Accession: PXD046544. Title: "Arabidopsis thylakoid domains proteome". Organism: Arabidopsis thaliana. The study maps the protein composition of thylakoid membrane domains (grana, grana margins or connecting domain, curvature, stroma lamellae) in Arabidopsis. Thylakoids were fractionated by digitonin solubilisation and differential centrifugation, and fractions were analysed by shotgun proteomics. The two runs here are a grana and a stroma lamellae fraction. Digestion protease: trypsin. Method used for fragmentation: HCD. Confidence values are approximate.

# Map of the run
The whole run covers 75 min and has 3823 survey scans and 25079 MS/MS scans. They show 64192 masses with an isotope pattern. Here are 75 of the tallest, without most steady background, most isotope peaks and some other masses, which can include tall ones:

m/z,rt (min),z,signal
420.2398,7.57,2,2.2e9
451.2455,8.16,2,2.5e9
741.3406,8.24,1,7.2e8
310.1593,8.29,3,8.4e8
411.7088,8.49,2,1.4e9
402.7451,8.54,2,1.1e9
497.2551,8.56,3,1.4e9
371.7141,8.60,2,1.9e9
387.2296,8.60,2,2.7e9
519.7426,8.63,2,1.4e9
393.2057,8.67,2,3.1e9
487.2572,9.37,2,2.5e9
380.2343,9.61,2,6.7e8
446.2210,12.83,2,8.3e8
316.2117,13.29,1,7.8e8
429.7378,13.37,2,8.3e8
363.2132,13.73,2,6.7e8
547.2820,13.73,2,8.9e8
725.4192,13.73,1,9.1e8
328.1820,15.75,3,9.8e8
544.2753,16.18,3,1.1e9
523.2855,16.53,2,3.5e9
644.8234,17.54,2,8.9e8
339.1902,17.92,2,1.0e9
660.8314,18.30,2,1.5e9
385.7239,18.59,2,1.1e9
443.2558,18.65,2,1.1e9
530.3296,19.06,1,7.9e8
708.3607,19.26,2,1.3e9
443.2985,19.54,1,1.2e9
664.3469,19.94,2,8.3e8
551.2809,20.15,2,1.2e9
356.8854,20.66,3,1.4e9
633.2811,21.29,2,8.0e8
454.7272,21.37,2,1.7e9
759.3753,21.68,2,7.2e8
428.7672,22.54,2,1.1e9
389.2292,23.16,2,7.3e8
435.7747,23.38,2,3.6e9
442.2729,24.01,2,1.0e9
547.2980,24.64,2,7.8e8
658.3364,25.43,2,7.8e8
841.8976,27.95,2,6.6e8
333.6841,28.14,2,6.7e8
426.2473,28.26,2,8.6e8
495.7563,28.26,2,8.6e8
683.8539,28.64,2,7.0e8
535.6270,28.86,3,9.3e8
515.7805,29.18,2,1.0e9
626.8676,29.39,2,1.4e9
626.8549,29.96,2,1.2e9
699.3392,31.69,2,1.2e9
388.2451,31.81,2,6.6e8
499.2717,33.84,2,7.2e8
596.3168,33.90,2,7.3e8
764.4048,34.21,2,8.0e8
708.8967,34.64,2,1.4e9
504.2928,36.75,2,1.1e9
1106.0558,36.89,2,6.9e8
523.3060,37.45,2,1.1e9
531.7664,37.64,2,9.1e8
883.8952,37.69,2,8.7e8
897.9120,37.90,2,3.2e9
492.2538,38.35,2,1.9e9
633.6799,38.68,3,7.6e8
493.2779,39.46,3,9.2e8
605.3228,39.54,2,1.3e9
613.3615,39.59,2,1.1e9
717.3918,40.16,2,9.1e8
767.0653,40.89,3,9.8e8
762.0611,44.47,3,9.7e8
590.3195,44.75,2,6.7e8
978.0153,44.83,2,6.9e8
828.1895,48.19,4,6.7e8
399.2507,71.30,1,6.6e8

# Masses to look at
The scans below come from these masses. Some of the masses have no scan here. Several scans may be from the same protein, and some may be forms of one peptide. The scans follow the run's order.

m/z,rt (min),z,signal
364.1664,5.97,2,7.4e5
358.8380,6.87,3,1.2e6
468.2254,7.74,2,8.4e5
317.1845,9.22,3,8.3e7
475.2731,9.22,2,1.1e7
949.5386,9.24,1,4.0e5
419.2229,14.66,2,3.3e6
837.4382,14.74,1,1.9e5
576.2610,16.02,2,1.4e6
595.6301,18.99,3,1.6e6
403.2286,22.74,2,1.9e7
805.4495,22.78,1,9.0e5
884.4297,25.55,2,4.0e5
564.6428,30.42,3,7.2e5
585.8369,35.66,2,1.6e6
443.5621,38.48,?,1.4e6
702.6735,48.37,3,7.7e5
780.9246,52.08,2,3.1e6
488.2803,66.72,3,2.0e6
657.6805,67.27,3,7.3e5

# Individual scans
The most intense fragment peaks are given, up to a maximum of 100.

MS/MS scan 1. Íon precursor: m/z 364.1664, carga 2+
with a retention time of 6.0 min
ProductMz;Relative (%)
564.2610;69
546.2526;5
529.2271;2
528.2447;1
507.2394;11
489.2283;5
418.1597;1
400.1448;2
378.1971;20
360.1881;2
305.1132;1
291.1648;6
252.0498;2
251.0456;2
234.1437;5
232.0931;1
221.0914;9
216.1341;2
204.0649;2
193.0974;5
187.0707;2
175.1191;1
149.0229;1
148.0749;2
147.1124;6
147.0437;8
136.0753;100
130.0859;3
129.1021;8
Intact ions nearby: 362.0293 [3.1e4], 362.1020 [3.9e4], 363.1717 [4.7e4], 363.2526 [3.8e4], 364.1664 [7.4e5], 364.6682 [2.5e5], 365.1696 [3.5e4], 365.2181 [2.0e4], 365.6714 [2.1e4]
ID: YGESGSK
Match probability: 99%
Explained peaks: 129.1021 = y1-H2O, 130.0859 = y1-NH3, 136.0753 = immonium Y, 147.1124 = y1, 187.0707 = internal GE, 193.0974 = a2, 216.1341 = y2-H2O, 221.0914 = b2, 232.0931 = internal SGS, 234.1437 = y2, 291.1648 = y3, 360.1881 = y4-H2O, 378.1971 = y4, 489.2283 = y5-H2O, 507.2394 = y5, 546.2526 = y6-H2O, 564.2610 = y6

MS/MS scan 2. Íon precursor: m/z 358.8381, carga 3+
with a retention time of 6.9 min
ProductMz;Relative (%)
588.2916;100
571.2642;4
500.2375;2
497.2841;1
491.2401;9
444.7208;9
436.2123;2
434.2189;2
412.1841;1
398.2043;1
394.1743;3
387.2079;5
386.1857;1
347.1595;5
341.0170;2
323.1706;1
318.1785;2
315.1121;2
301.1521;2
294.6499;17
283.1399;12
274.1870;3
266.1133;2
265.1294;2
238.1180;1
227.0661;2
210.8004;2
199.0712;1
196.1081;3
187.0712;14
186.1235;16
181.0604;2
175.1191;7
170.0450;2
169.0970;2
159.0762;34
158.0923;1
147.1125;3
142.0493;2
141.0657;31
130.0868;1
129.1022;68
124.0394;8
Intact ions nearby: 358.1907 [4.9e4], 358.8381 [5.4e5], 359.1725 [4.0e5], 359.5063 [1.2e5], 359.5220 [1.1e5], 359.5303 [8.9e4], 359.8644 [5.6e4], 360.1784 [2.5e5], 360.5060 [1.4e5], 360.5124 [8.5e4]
ID: GEDGKPGC[+57.0215]VR
Match probability: 99%
Explained peaks: 158.0923 = y1-NH3, 159.0762 = a2, 175.1191 = y1, 186.1235 = internal GK, 187.0712 = b2, 274.1870 = y2, 294.6499 = y5^2+, 301.1521 = internal DGK, 315.1121 = internal PGC[+57.0215], 387.2079 = y7^2+, 398.2043 = internal DGKP, 434.2189 = y3, 436.2123 = y8-NH3^2+, 444.7208 = y8^2+, 491.2401 = y4, 500.2375 = y9-H2O^2+, 571.2642 = y5-NH3, 588.2916 = y5

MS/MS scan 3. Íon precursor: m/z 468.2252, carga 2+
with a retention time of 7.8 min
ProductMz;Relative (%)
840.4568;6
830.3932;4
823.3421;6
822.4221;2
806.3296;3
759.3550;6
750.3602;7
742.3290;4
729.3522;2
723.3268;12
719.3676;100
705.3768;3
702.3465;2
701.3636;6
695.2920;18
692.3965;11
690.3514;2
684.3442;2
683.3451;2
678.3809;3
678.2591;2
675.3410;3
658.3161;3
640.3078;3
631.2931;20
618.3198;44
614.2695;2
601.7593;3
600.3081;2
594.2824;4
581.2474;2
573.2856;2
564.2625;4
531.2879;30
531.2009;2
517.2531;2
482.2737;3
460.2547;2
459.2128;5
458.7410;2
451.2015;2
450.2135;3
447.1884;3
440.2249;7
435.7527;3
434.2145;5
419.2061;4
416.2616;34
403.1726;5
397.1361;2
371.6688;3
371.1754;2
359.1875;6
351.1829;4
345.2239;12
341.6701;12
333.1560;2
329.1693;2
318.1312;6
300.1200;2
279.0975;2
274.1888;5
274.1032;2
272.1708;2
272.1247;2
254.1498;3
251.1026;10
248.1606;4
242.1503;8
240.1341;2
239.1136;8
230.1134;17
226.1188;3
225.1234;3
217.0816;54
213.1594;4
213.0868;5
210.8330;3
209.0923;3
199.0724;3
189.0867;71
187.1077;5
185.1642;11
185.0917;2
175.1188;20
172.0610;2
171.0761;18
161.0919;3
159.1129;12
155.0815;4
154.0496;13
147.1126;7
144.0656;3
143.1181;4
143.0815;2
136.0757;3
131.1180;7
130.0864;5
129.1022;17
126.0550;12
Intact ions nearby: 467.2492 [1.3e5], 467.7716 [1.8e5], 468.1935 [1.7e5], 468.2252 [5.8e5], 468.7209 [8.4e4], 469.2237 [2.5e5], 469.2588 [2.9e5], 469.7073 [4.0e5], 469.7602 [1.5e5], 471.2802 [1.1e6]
ID: SETSDAAVR
Match probability: 99%
Explained peaks: 143.0815 = internal AA, 175.1188 = y1, 189.0867 = a2, 199.0724 = b2-H2O, 217.0816 = b2, 242.1503 = internal AAV, 274.1032 = internal SDA, 274.1888 = y2, 300.1200 = b3-H2O, 318.1312 = b3, 345.2239 = y3, 351.1829 = y7-H2O^2+, 416.2616 = y4, 531.2879 = y5, 600.3081 = y6-H2O, 618.3198 = y6, 701.3636 = y7-H2O, 702.3465 = y7-NH3, 719.3676 = y7, 830.3932 = y8-H2O

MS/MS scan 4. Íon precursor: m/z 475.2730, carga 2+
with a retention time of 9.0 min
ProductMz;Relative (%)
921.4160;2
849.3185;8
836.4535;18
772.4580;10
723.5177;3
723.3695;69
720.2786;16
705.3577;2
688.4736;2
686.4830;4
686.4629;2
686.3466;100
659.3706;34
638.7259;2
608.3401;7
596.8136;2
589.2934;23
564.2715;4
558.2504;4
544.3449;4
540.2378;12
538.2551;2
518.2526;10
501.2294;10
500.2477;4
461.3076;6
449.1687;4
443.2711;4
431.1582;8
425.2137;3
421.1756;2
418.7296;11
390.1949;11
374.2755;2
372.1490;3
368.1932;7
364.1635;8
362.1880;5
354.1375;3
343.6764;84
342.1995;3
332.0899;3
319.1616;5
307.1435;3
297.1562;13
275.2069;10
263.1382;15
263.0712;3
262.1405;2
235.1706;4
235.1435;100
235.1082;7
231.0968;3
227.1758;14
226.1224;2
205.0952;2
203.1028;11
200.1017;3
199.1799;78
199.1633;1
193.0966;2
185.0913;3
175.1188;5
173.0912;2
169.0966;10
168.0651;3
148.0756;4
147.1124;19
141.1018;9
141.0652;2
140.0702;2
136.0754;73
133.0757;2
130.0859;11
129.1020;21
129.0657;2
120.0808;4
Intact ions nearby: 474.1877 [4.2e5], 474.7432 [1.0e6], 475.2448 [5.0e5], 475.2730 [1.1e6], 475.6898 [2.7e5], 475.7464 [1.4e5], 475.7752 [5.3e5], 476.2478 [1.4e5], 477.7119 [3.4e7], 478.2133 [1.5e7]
ID: LIDM[+15.9949]SVKK
Match probability: 99%
Explained peaks: 129.1020 = y1-H2O, 130.0859 = y1-NH3, 147.1124 = y1, 199.1799 = a2, 227.1758 = b2, 275.2069 = y2, 342.1995 = b3, 362.1880 = y6^2+, 374.2755 = y3, 418.7296 = y7^2+, 443.2711 = prec-CH4SO^2+, 449.1687 = internal DM[+15.9949]SV, 461.3076 = y4, 544.3449 = y5-CH4SO, 608.3401 = y5, 659.3706 = y6-CH4SO, 705.3577 = y6-H2O, 723.3695 = y6, 772.4580 = y7-CH4SO, 836.4535 = y7

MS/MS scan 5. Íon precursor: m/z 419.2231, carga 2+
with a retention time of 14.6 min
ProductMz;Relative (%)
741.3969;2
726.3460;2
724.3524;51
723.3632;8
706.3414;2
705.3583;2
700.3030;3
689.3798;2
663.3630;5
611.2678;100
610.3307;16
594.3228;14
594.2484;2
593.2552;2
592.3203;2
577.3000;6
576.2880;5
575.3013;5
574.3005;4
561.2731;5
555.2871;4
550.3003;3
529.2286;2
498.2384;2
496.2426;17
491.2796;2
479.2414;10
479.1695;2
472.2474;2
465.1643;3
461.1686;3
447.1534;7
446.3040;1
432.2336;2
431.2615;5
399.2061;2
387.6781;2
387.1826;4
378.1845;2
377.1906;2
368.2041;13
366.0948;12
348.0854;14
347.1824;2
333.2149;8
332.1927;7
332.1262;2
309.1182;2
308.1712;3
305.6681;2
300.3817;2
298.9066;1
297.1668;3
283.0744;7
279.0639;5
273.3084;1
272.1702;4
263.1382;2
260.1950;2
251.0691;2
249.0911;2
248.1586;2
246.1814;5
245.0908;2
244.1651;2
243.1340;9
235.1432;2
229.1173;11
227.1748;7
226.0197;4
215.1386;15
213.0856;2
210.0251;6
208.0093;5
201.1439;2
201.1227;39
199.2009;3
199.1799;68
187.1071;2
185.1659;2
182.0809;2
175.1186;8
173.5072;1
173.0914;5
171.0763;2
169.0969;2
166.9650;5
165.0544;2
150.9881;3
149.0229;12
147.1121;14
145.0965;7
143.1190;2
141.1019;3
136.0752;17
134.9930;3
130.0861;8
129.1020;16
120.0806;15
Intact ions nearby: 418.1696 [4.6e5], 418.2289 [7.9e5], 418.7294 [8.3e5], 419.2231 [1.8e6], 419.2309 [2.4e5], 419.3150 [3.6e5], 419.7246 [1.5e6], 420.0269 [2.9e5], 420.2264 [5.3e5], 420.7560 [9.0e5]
Against scan 4, the neutral mass is about 112.10 Da lighter. The peaks in common include that scan's b2 and y1. Moved by the same mass: scan 4's y5 to 496.2426 (y4 here), y6 to 611.2678 (y5 here), y7 to 724.3524 (y6 here).
ID: LIDM[+31.9898]SVK
Match probability: 90%
Explained peaks: 129.1020 = y1-H2O, 130.0861 = y1-NH3, 147.1121 = y1, 199.1799 = a2, 227.1748 = b2, 246.1814 = y2, 333.2149 = y3, 348.0854 = internal DM[+31.9898]S-H2O, 366.0948 = internal DM[+31.9898]S, 465.1643 = internal DM[+31.9898]SV, 496.2426 = y4, 593.2552 = y5-H2O, 594.2484 = y5-NH3, 611.2678 = y5, 706.3414 = y6-H2O, 724.3524 = y6

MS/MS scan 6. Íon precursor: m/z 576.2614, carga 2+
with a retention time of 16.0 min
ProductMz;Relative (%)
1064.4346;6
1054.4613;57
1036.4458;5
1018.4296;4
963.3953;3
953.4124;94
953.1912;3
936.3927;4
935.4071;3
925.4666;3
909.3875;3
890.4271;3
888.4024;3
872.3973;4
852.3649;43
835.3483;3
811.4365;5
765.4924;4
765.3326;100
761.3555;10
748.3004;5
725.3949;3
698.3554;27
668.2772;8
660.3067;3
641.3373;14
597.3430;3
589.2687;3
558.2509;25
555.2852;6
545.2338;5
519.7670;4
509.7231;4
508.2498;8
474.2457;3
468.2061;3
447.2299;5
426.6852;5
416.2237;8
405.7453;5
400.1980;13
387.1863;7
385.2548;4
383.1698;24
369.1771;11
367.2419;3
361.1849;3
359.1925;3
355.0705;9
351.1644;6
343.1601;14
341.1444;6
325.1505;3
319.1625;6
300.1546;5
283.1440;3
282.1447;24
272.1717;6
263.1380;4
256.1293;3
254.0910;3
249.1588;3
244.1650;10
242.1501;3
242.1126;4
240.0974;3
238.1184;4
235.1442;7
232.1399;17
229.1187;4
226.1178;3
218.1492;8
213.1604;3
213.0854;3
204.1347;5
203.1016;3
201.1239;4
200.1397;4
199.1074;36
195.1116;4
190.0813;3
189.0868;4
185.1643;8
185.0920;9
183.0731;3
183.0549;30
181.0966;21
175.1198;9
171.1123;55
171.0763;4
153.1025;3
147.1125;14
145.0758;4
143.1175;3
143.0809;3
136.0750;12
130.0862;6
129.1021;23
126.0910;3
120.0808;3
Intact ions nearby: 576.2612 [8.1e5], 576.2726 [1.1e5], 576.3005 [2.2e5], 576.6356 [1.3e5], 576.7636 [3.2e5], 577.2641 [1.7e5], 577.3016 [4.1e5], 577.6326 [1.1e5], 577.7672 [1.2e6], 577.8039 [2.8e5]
ID: PTTSPC[+57.0215]FEGR
Match probability: 99%
Explained peaks: 120.0808 = immonium F, 171.0763 = internal TS-H2O, 171.1123 = a2, 175.1198 = y1, 181.0966 = b2-H2O, 185.0920 = internal SP, 189.0868 = internal TS, 199.1074 = b2, 203.1016 = internal TT, 232.1399 = y2, 282.1447 = b3-H2O, 300.1546 = b3, 359.1925 = a4, 361.1849 = y3, 369.1771 = b4-H2O, 383.1698 = y6^2+, 387.1863 = b4, 426.6852 = y7^2+, 468.2061 = y8-H2O^2+, 508.2498 = y4, 668.2772 = y5, 748.3004 = y6-NH3, 765.3326 = y6, 852.3649 = y7, 935.4071 = y8-H2O, 936.3927 = y8-NH3, 953.4124 = y8, 1036.4458 = y9-H2O, 1054.4613 = y9

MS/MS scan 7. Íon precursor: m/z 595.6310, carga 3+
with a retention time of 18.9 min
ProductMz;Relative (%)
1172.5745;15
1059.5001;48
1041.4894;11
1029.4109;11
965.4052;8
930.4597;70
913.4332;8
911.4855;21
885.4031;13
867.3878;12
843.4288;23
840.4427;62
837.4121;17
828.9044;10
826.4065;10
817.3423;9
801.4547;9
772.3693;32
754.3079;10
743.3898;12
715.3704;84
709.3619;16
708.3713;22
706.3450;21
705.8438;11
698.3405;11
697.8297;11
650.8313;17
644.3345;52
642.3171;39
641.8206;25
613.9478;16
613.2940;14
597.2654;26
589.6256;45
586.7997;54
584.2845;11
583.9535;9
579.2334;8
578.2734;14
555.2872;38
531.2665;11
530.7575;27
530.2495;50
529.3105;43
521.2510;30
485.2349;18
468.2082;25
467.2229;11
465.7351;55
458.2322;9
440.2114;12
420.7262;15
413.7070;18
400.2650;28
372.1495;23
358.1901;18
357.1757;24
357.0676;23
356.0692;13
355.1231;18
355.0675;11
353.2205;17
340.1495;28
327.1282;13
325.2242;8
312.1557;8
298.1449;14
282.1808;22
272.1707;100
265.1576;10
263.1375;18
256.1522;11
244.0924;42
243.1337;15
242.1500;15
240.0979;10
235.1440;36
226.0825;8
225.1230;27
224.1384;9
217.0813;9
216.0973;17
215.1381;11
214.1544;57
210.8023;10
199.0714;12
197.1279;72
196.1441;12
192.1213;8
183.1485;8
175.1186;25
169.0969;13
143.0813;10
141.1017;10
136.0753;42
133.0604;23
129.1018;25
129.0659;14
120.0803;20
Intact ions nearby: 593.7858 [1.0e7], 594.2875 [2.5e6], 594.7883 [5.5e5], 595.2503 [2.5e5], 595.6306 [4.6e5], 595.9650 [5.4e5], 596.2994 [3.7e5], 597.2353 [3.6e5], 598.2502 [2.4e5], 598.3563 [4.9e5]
ID: QLDQQIESQADEKPR
Match probability: 99%
Explained peaks: 175.1186 = y1, 192.1213 = y3-NH3^2+, 199.0714 = internal ES-H2O, 214.1544 = a2, 215.1381 = internal IE-CO, 216.0973 = internal SQ, 217.0813 = internal ES, 224.1384 = b2-H2O, 225.1230 = b2-NH3, 242.1500 = b2, 243.1337 = internal IE, 244.0924 = internal DQ, 256.1522 = y4-H2O^2+, 265.1576 = y4^2+, 272.1707 = y2, 340.1495 = b3-NH3, 357.1757 = b3, 358.1901 = y6^2+, 372.1495 = internal DQQ, 400.2650 = y3, 413.7070 = y7-NH3^2+, 465.7351 = y8^2+, 467.2229 = b4-H2O, 468.2082 = b4-NH3, 485.2349 = b4, 521.2510 = y9-H2O^2+, 529.3105 = y4, 530.2495 = y9^2+, 586.7997 = y10^2+, 589.6256 = prec-H2O^3+, 613.2940 = b5, 641.8206 = y11-H2O^2+, 642.3171 = y11-NH3^2+, 644.3345 = y5, 650.8313 = y11^2+, 698.3405 = y6-NH3, 705.8438 = y12-H2O^2+, 706.3450 = y12-NH3^2+, 708.3713 = b6-H2O, 715.3704 = y6, 772.3693 = y13^2+, 826.4065 = y7-NH3, 828.9044 = y14^2+, 837.4121 = b7-H2O, 843.4288 = y7, 913.4332 = y8-NH3, 930.4597 = y8, 1041.4894 = y9-H2O, 1059.5001 = y9, 1172.5745 = y10

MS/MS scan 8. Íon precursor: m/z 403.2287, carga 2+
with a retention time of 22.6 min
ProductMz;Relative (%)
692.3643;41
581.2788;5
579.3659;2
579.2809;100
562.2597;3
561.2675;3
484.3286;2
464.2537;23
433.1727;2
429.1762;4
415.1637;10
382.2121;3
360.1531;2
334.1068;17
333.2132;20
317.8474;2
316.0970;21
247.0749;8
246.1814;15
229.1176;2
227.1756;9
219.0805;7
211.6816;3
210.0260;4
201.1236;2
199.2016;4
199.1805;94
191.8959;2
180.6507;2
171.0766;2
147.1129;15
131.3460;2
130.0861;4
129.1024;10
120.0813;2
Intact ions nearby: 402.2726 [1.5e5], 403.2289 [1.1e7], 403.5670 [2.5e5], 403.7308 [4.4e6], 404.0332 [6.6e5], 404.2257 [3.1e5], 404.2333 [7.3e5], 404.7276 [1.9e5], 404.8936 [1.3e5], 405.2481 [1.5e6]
Relative to scan 5, this peptide measures about 31.99 Da lighter. Recurring here: scan 5's b2, y1, y2 and y3. Shifted by that mass: scan 5's y4 to 464.2537, y5 to 579.2809, y6 to 692.3643.
ID: LIDMSVK
Match probability: 99%
Explained peaks: 129.1024 = y1-H2O, 130.0861 = y1-NH3, 147.1129 = y1, 199.1805 = a2, 201.1236 = internal ID-CO, 219.0805 = internal MS, 227.1756 = b2, 229.1176 = internal ID, 246.1814 = y2, 247.0749 = internal DM, 316.0970 = internal DMS-H2O, 333.2132 = y3, 334.1068 = internal DMS, 433.1727 = internal DMSV, 464.2537 = y4, 561.2675 = y5-H2O, 562.2597 = y5-NH3, 579.2809 = y5, 692.3643 = y6

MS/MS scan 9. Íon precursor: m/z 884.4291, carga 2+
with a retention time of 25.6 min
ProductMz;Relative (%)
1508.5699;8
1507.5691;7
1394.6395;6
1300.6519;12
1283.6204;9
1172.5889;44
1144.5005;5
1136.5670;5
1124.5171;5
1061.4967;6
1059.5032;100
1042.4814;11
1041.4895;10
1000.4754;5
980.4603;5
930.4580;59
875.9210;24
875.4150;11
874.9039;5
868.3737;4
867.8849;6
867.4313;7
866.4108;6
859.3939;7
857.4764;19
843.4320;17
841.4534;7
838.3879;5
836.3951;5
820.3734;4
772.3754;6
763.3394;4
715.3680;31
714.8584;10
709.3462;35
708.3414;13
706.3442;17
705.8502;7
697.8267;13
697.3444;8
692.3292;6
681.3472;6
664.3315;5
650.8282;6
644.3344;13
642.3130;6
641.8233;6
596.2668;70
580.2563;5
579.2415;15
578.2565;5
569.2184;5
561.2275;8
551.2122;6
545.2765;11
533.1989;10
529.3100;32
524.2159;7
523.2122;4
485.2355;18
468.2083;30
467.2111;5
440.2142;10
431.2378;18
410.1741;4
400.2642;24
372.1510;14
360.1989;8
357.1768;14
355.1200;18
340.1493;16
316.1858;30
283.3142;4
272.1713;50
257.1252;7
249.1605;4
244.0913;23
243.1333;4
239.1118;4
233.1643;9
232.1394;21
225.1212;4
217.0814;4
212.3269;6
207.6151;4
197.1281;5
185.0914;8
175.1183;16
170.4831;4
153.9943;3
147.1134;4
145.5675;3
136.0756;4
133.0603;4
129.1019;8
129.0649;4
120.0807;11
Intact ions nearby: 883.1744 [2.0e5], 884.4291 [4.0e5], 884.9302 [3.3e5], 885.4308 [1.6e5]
Compared with scan 7, this peptide measures about 17.03 Da lighter. Recurring here: that scan's y5, y6, y7, y8, y9, y10, y11^2+ and y13^2+. Moved by the same mass: that scan's b2 to 225.1212, b3 to 340.1493, b4 to 468.2083, b5 to 596.2668.
ID: [-17.0265]-QLDQQIESQADEKPR
Match probability: 99%
Explained peaks: 175.1183 = y1, 197.1281 = a2, 217.0814 = internal ES, 225.1212 = b2, 243.1333 = internal IE, 244.0913 = internal DQ, 257.1252 = internal QQ, 272.1713 = y2, 340.1493 = b3, 357.1768 = internal LDQ, 372.1510 = internal DQQ, 400.2642 = y3, 440.2142 = a4, 468.2083 = b4, 485.2355 = internal LDQQ, 529.3100 = y4, 578.2565 = b5-H2O, 579.2415 = b5-NH3, 596.2668 = b5, 641.8233 = y11-H2O^2+, 642.3130 = y11-NH3^2+, 644.3344 = y5, 650.8282 = y11^2+, 692.3292 = b6-NH3, 705.8502 = y12-H2O^2+, 706.3442 = y12-NH3^2+, 709.3462 = b6, 714.8584 = y12^2+, 715.3680 = y6, 772.3754 = y13^2+, 820.3734 = b7-H2O, 838.3879 = b7, 843.4320 = y7, 875.4150 = prec-H2O^2+, 875.9210 = prec-NH3^2+, 930.4580 = y8, 1041.4895 = y9-H2O, 1042.4814 = y9-NH3, 1059.5032 = y9, 1124.5171 = b10, 1172.5889 = y10, 1283.6204 = y11-NH3, 1300.6519 = y11

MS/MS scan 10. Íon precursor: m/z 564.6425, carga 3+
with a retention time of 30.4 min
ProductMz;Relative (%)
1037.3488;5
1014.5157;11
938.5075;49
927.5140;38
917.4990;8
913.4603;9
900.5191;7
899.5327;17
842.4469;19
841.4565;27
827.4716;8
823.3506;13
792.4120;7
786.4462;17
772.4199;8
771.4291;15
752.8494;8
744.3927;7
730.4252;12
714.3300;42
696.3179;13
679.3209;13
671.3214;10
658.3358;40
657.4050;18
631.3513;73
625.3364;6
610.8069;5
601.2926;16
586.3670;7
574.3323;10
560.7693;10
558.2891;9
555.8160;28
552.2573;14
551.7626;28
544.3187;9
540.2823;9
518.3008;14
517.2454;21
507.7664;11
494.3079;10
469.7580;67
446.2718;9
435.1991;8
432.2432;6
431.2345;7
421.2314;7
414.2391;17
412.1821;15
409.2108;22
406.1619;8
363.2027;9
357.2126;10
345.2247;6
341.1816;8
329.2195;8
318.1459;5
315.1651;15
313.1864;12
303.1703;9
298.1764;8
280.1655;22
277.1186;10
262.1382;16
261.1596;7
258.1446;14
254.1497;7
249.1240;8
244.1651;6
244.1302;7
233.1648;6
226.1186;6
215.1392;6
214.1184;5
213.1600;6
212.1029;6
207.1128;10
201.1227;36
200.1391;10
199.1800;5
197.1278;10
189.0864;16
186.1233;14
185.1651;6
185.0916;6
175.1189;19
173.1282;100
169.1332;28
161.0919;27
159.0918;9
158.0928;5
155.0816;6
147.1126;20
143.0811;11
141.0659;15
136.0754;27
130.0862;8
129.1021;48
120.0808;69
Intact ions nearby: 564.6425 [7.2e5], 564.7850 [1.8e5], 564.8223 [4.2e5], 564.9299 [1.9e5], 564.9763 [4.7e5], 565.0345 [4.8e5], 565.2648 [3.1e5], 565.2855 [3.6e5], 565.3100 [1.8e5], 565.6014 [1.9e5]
ID: SLNVSGPVPPYSPHLK
Match probability: 99%
Explained peaks: 129.1021 = y1-H2O, 130.0862 = y1-NH3, 136.0754 = immonium Y, 147.1126 = y1, 173.1282 = a2, 201.1227 = b2, 226.1186 = internal VSG-H2O, 244.1302 = internal VSG, 254.1497 = internal GPV, 315.1651 = b3, 341.1816 = internal VSGP, 421.2314 = y7^2+, 469.7580 = y8^2+, 494.3079 = y4, 540.2823 = b6-H2O, 558.2891 = b6, 679.3209 = internal PPYSPH, 841.4565 = y7, 938.5075 = y8

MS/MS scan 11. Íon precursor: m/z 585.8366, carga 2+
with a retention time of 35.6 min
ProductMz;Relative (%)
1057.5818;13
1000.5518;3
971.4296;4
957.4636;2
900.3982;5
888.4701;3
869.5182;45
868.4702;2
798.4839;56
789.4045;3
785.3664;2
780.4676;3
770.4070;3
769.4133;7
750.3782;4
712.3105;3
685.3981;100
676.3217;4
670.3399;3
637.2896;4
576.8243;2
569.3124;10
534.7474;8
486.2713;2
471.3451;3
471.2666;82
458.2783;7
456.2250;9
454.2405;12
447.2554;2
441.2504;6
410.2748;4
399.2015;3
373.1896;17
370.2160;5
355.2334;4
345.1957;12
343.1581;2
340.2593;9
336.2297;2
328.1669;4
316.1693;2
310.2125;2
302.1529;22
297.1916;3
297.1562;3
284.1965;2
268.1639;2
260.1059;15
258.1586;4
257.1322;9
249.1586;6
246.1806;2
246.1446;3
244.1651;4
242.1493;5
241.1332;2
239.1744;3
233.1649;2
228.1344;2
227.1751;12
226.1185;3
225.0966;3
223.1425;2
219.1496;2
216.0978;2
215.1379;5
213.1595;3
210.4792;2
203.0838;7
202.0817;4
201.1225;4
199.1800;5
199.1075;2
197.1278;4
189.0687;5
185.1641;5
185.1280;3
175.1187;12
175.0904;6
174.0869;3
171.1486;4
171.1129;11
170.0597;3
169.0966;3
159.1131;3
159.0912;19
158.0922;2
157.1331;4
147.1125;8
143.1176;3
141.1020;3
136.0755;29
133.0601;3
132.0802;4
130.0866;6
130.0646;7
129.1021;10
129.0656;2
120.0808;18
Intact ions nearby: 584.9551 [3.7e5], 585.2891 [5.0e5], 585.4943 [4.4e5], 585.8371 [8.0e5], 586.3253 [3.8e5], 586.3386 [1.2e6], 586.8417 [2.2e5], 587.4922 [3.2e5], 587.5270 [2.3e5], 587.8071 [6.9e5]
ID: LGMALTIPQAR
Match probability: 99%
Explained peaks: 143.1176 = a2, 157.1331 = internal AL-CO, 158.0922 = y1-NH3, 171.1129 = b2, 175.0904 = internal MA-CO, 175.1187 = y1, 185.1280 = internal AL, 189.0687 = internal GM, 197.1278 = internal LT-H2O, 203.0838 = internal MA, 215.1379 = internal LT, 226.1185 = internal PQ, 260.1059 = internal GMA, 297.1562 = internal PQA, 302.1529 = b3, 316.1693 = internal MAL, 345.1957 = a4, 373.1896 = b4, 454.2405 = y4-NH3, 458.2783 = a5, 471.2666 = y4, 486.2713 = b5, 569.3124 = b6-H2O, 685.3981 = y6, 780.4676 = y7-H2O, 798.4839 = y7, 869.5182 = y8, 1000.5518 = y9, 1057.5818 = y10

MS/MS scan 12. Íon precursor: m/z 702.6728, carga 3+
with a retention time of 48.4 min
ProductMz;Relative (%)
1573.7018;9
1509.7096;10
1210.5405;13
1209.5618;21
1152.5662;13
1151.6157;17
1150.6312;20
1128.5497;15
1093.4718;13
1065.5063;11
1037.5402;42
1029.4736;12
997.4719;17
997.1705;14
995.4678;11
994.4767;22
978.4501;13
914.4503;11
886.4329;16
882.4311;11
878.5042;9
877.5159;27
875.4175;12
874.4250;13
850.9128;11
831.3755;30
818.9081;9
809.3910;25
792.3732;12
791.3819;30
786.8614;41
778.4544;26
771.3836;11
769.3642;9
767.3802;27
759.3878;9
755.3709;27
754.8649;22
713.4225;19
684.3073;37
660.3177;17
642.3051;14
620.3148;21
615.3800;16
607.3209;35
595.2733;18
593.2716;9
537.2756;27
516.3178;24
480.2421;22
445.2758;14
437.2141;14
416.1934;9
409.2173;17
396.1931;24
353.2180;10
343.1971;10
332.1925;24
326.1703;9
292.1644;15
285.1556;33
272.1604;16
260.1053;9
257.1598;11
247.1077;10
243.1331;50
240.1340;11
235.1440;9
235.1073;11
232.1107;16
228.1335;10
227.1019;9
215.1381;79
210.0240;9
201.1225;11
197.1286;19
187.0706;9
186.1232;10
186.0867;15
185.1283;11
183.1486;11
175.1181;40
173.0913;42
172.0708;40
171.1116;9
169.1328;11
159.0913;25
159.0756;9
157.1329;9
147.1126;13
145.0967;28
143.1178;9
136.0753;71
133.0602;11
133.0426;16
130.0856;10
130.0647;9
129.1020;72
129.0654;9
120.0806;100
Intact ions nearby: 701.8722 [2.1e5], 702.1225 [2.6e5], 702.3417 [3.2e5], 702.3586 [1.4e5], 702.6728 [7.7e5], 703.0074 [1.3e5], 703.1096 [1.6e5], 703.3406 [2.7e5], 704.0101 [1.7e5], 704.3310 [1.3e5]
ID: LEYKPGPLDDFFM[+15.9949]QSFR
Match probability: 99%
Explained peaks: 120.0806 = immonium F, 136.0753 = immonium Y, 175.1181 = y1, 215.1381 = a2, 243.1331 = b2, 326.1703 = internal PLD, 409.2173 = y3, 416.1934 = y6^2+, 480.2421 = internal PGPLD, 537.2756 = y4, 595.2733 = internal PGPLDD, 620.3148 = y5-CH4SO, 684.3073 = y5, 767.3802 = y6-CH4SO, 786.8614 = y13^2+, 818.9081 = y14-CH4SO^2+, 831.3755 = y6, 850.9128 = y14^2+, 914.4503 = y7-CH4SO, 978.4501 = y7, 1029.4736 = y8-CH4SO, 1093.4718 = y8, 1128.5497 = b10

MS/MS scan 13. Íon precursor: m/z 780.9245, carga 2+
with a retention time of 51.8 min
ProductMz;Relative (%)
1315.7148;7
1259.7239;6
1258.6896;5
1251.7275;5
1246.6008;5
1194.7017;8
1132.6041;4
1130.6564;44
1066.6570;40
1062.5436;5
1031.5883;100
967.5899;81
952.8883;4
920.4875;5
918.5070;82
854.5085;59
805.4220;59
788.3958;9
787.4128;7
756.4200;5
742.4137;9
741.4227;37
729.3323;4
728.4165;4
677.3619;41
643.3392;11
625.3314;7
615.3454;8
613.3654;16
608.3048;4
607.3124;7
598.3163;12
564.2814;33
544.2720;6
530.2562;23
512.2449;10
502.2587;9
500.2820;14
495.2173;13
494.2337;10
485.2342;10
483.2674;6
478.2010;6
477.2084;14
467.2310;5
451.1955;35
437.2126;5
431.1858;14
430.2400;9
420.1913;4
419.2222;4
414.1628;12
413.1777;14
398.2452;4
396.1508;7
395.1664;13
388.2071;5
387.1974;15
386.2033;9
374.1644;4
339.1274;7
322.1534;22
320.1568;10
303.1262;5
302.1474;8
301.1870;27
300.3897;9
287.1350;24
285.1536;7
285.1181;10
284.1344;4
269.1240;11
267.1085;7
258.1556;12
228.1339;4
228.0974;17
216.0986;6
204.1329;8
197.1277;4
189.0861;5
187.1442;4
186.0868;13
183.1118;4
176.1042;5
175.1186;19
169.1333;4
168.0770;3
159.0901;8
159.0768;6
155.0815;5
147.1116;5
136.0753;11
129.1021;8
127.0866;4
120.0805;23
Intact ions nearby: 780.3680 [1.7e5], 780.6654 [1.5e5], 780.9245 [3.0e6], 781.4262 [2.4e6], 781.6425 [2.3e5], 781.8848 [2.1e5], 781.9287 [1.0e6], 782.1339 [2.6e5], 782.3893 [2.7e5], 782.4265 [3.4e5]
ID: GSTGQVLLQLLEM[+15.9949]R
Match probability: 99%
Explained peaks: 159.0768 = internal TG, 175.1186 = y1, 186.0868 = internal GQ, 189.0861 = internal ST, 228.0974 = b3-H2O, 228.1339 = internal QV, 258.1556 = y2-CH4SO, 269.1240 = internal TGQ-H2O, 285.1181 = b4-H2O, 285.1536 = internal GQV, 287.1350 = internal TGQ, 303.1262 = b4, 322.1534 = y2, 374.1644 = internal STGQ, 386.2033 = internal TGQV, 387.1974 = y3-CH4SO, 413.1777 = b5-H2O, 414.1628 = b5-NH3, 431.1858 = b5, 451.1955 = y3, 500.2820 = y4-CH4SO, 502.2587 = a6, 512.2449 = b6-H2O, 530.2562 = b6, 564.2814 = y4, 613.3654 = y5-CH4SO, 615.3454 = a7, 625.3314 = b7-H2O, 643.3392 = b7, 677.3619 = y5, 741.4227 = y6-CH4SO, 756.4200 = b8, 787.4128 = y6-H2O, 788.3958 = y6-NH3, 805.4220 = y6, 854.5085 = y7-CH4SO, 918.5070 = y7, 967.5899 = y8-CH4SO, 1031.5883 = y8, 1066.6570 = y9-CH4SO, 1130.6564 = y9

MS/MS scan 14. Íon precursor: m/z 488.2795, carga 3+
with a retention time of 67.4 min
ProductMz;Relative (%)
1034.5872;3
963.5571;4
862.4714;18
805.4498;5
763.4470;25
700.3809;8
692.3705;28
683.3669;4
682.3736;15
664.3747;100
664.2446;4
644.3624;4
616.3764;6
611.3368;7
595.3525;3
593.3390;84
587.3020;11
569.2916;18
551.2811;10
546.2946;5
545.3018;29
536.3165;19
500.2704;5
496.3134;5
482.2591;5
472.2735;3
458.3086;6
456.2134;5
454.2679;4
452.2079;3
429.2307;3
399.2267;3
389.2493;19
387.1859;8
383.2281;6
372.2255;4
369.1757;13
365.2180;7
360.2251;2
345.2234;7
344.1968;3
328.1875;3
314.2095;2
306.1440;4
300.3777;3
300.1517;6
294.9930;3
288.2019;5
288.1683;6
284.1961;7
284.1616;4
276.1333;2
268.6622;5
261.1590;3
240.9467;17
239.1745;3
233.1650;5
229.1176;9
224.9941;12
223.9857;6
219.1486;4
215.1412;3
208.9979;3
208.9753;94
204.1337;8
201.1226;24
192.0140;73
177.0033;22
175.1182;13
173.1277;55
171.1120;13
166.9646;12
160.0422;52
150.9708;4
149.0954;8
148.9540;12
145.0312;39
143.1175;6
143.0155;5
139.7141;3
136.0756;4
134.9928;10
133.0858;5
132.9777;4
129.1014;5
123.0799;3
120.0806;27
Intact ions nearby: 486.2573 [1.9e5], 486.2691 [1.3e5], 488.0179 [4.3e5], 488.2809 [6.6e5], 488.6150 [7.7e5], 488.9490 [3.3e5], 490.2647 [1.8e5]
ID: TVIDASLVAGFTIR
Match probability: 99%
Explained peaks: 120.0806 = immonium F, 143.1175 = internal VA-CO, 171.1120 = internal VA, 173.1277 = a2, 175.1182 = y1, 201.1226 = b2, 229.1176 = internal ID, 268.6622 = y4^2+, 276.1333 = internal AGF, 284.1961 = internal LVA, 288.1683 = y5-H2O^2+, 288.2019 = y2, 300.1517 = internal IDA, 306.1440 = internal GFT, 314.2095 = b3, 328.1875 = internal VID, 372.2255 = y3-NH3, 387.1859 = internal IDAS, 389.2493 = y3, 429.2307 = b4, 472.2735 = a5, 482.2591 = b5-H2O, 500.2704 = b5, 536.3165 = y4, 569.2916 = b6-H2O, 587.3020 = b6, 593.3390 = y5, 664.3747 = y6, 682.3736 = b7-H2O, 700.3809 = b7, 763.4470 = y7, 963.5571 = y9, 1034.5872 = y10

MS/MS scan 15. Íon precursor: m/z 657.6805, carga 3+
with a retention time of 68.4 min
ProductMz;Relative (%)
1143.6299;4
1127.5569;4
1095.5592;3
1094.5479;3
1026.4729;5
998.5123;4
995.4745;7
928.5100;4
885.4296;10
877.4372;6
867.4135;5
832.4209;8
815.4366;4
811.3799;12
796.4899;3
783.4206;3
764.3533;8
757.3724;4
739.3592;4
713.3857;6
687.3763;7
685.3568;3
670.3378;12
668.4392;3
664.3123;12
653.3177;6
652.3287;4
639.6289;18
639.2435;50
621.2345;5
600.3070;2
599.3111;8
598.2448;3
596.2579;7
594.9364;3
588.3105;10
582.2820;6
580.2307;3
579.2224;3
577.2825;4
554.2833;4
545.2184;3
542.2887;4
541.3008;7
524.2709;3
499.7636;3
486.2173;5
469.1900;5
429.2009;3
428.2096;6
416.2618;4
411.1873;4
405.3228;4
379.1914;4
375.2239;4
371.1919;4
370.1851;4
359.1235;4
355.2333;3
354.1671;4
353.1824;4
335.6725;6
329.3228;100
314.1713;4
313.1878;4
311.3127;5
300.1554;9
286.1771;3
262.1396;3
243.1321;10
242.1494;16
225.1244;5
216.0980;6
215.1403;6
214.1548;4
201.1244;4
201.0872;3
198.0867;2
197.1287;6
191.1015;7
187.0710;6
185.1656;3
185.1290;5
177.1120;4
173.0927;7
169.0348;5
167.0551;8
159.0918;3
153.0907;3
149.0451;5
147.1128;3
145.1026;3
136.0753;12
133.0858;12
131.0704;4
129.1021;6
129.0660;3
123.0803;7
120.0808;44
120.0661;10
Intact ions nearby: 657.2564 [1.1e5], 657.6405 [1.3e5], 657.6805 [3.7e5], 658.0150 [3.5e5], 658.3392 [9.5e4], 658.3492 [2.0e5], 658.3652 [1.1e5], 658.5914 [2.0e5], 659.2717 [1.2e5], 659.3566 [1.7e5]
ID: QLEDIASQLELGEIQLAT
Match probability: 99%
Explained peaks: 120.0661 = y1, 173.0927 = y2-H2O, 191.1015 = y2, 214.1548 = a2, 225.1244 = b2-NH3, 242.1494 = b2, 286.1771 = y3-H2O, 300.1554 = internal DIA, 313.1878 = internal QLA, 353.1824 = b3-H2O, 354.1671 = b3-NH3, 355.2333 = internal IQL, 371.1919 = b3, 469.1900 = b4-NH3, 486.2173 = b4, 582.2820 = b5-NH3, 652.3287 = b6-H2O, 653.3177 = b6-NH3, 670.3378 = b6, 713.3857 = y7-H2O, 739.3592 = b7-H2O, 757.3724 = b7, 867.4135 = b8-H2O, 885.4296 = b8, 998.5123 = b9, 1127.5569 = b10

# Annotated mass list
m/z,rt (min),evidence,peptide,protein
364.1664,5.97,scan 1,YGESGSK,ATPD
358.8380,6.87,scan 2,GEDGKPGC[+57.0215]VR,CAO
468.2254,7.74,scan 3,SETSDAAVR,hypothetical protein (A0A654FL43)
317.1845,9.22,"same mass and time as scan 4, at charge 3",LIDM[+15.9949]SVKK,ATPD
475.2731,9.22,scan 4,LIDM[+15.9949]SVKK,ATPD
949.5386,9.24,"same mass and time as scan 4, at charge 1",LIDM[+15.9949]SVKK,ATPD
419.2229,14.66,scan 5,LIDM[+31.9898]SVK,ATPD
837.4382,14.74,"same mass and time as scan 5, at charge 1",LIDM[+31.9898]SVK,ATPD
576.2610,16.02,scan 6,PTTSPC[+57.0215]FEGR,PAP13
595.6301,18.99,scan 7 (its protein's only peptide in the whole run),QLDQQIESQADEKPR,acid phosphatase (A0A7G2E7W2) (rests on one peptide)
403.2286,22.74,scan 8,LIDMSVK,ATPD
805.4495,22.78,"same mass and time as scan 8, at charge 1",LIDMSVK,ATPD
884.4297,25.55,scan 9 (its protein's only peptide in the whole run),[-17.0265]-QLDQQIESQADEKPR,acid phosphatase (A0A7G2E7W2) (rests on one peptide)
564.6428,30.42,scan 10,SLNVSGPVPPYSPHLK,CAO
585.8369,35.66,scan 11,LGMALTIPQAR,rps4
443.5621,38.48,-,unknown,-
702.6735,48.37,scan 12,LEYKPGPLDDFFM[+15.9949]QSFR,hypothetical protein (A0A654FL43)
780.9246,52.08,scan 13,GSTGQVLLQLLEM[+15.9949]R,rps4
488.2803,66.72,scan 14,TVIDASLVAGFTIR,ATPD
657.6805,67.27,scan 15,QLEDIASQLELGEIQLAT,ATPD

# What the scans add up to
- Scans 1, 4, 5, 8, 14 and 15: 5 peptides of ATP synthase subunit delta, chloroplastic (ATPD, Q9SSS9). These scans cover residues 188-234 of its 234 residues.
- Scans 2 and 10: 2 peptides of Chlorophyllide a oxygenase, chloroplastic (CAO, Q9MBA1). These scans cover residues 203-218 and 250-259 of its 536 residues.
- Scans 3 and 12: 2 peptides of hypothetical protein (At4g01995, A0A654FL43). These scans cover residues 50-66 and 100-108 of its 258 residues.
- Scans 11 and 13: 2 peptides of Small ribosomal subunit protein uS4c (rps4, P56799). These scans cover residues 77-90 and 98-108 of its 201 residues.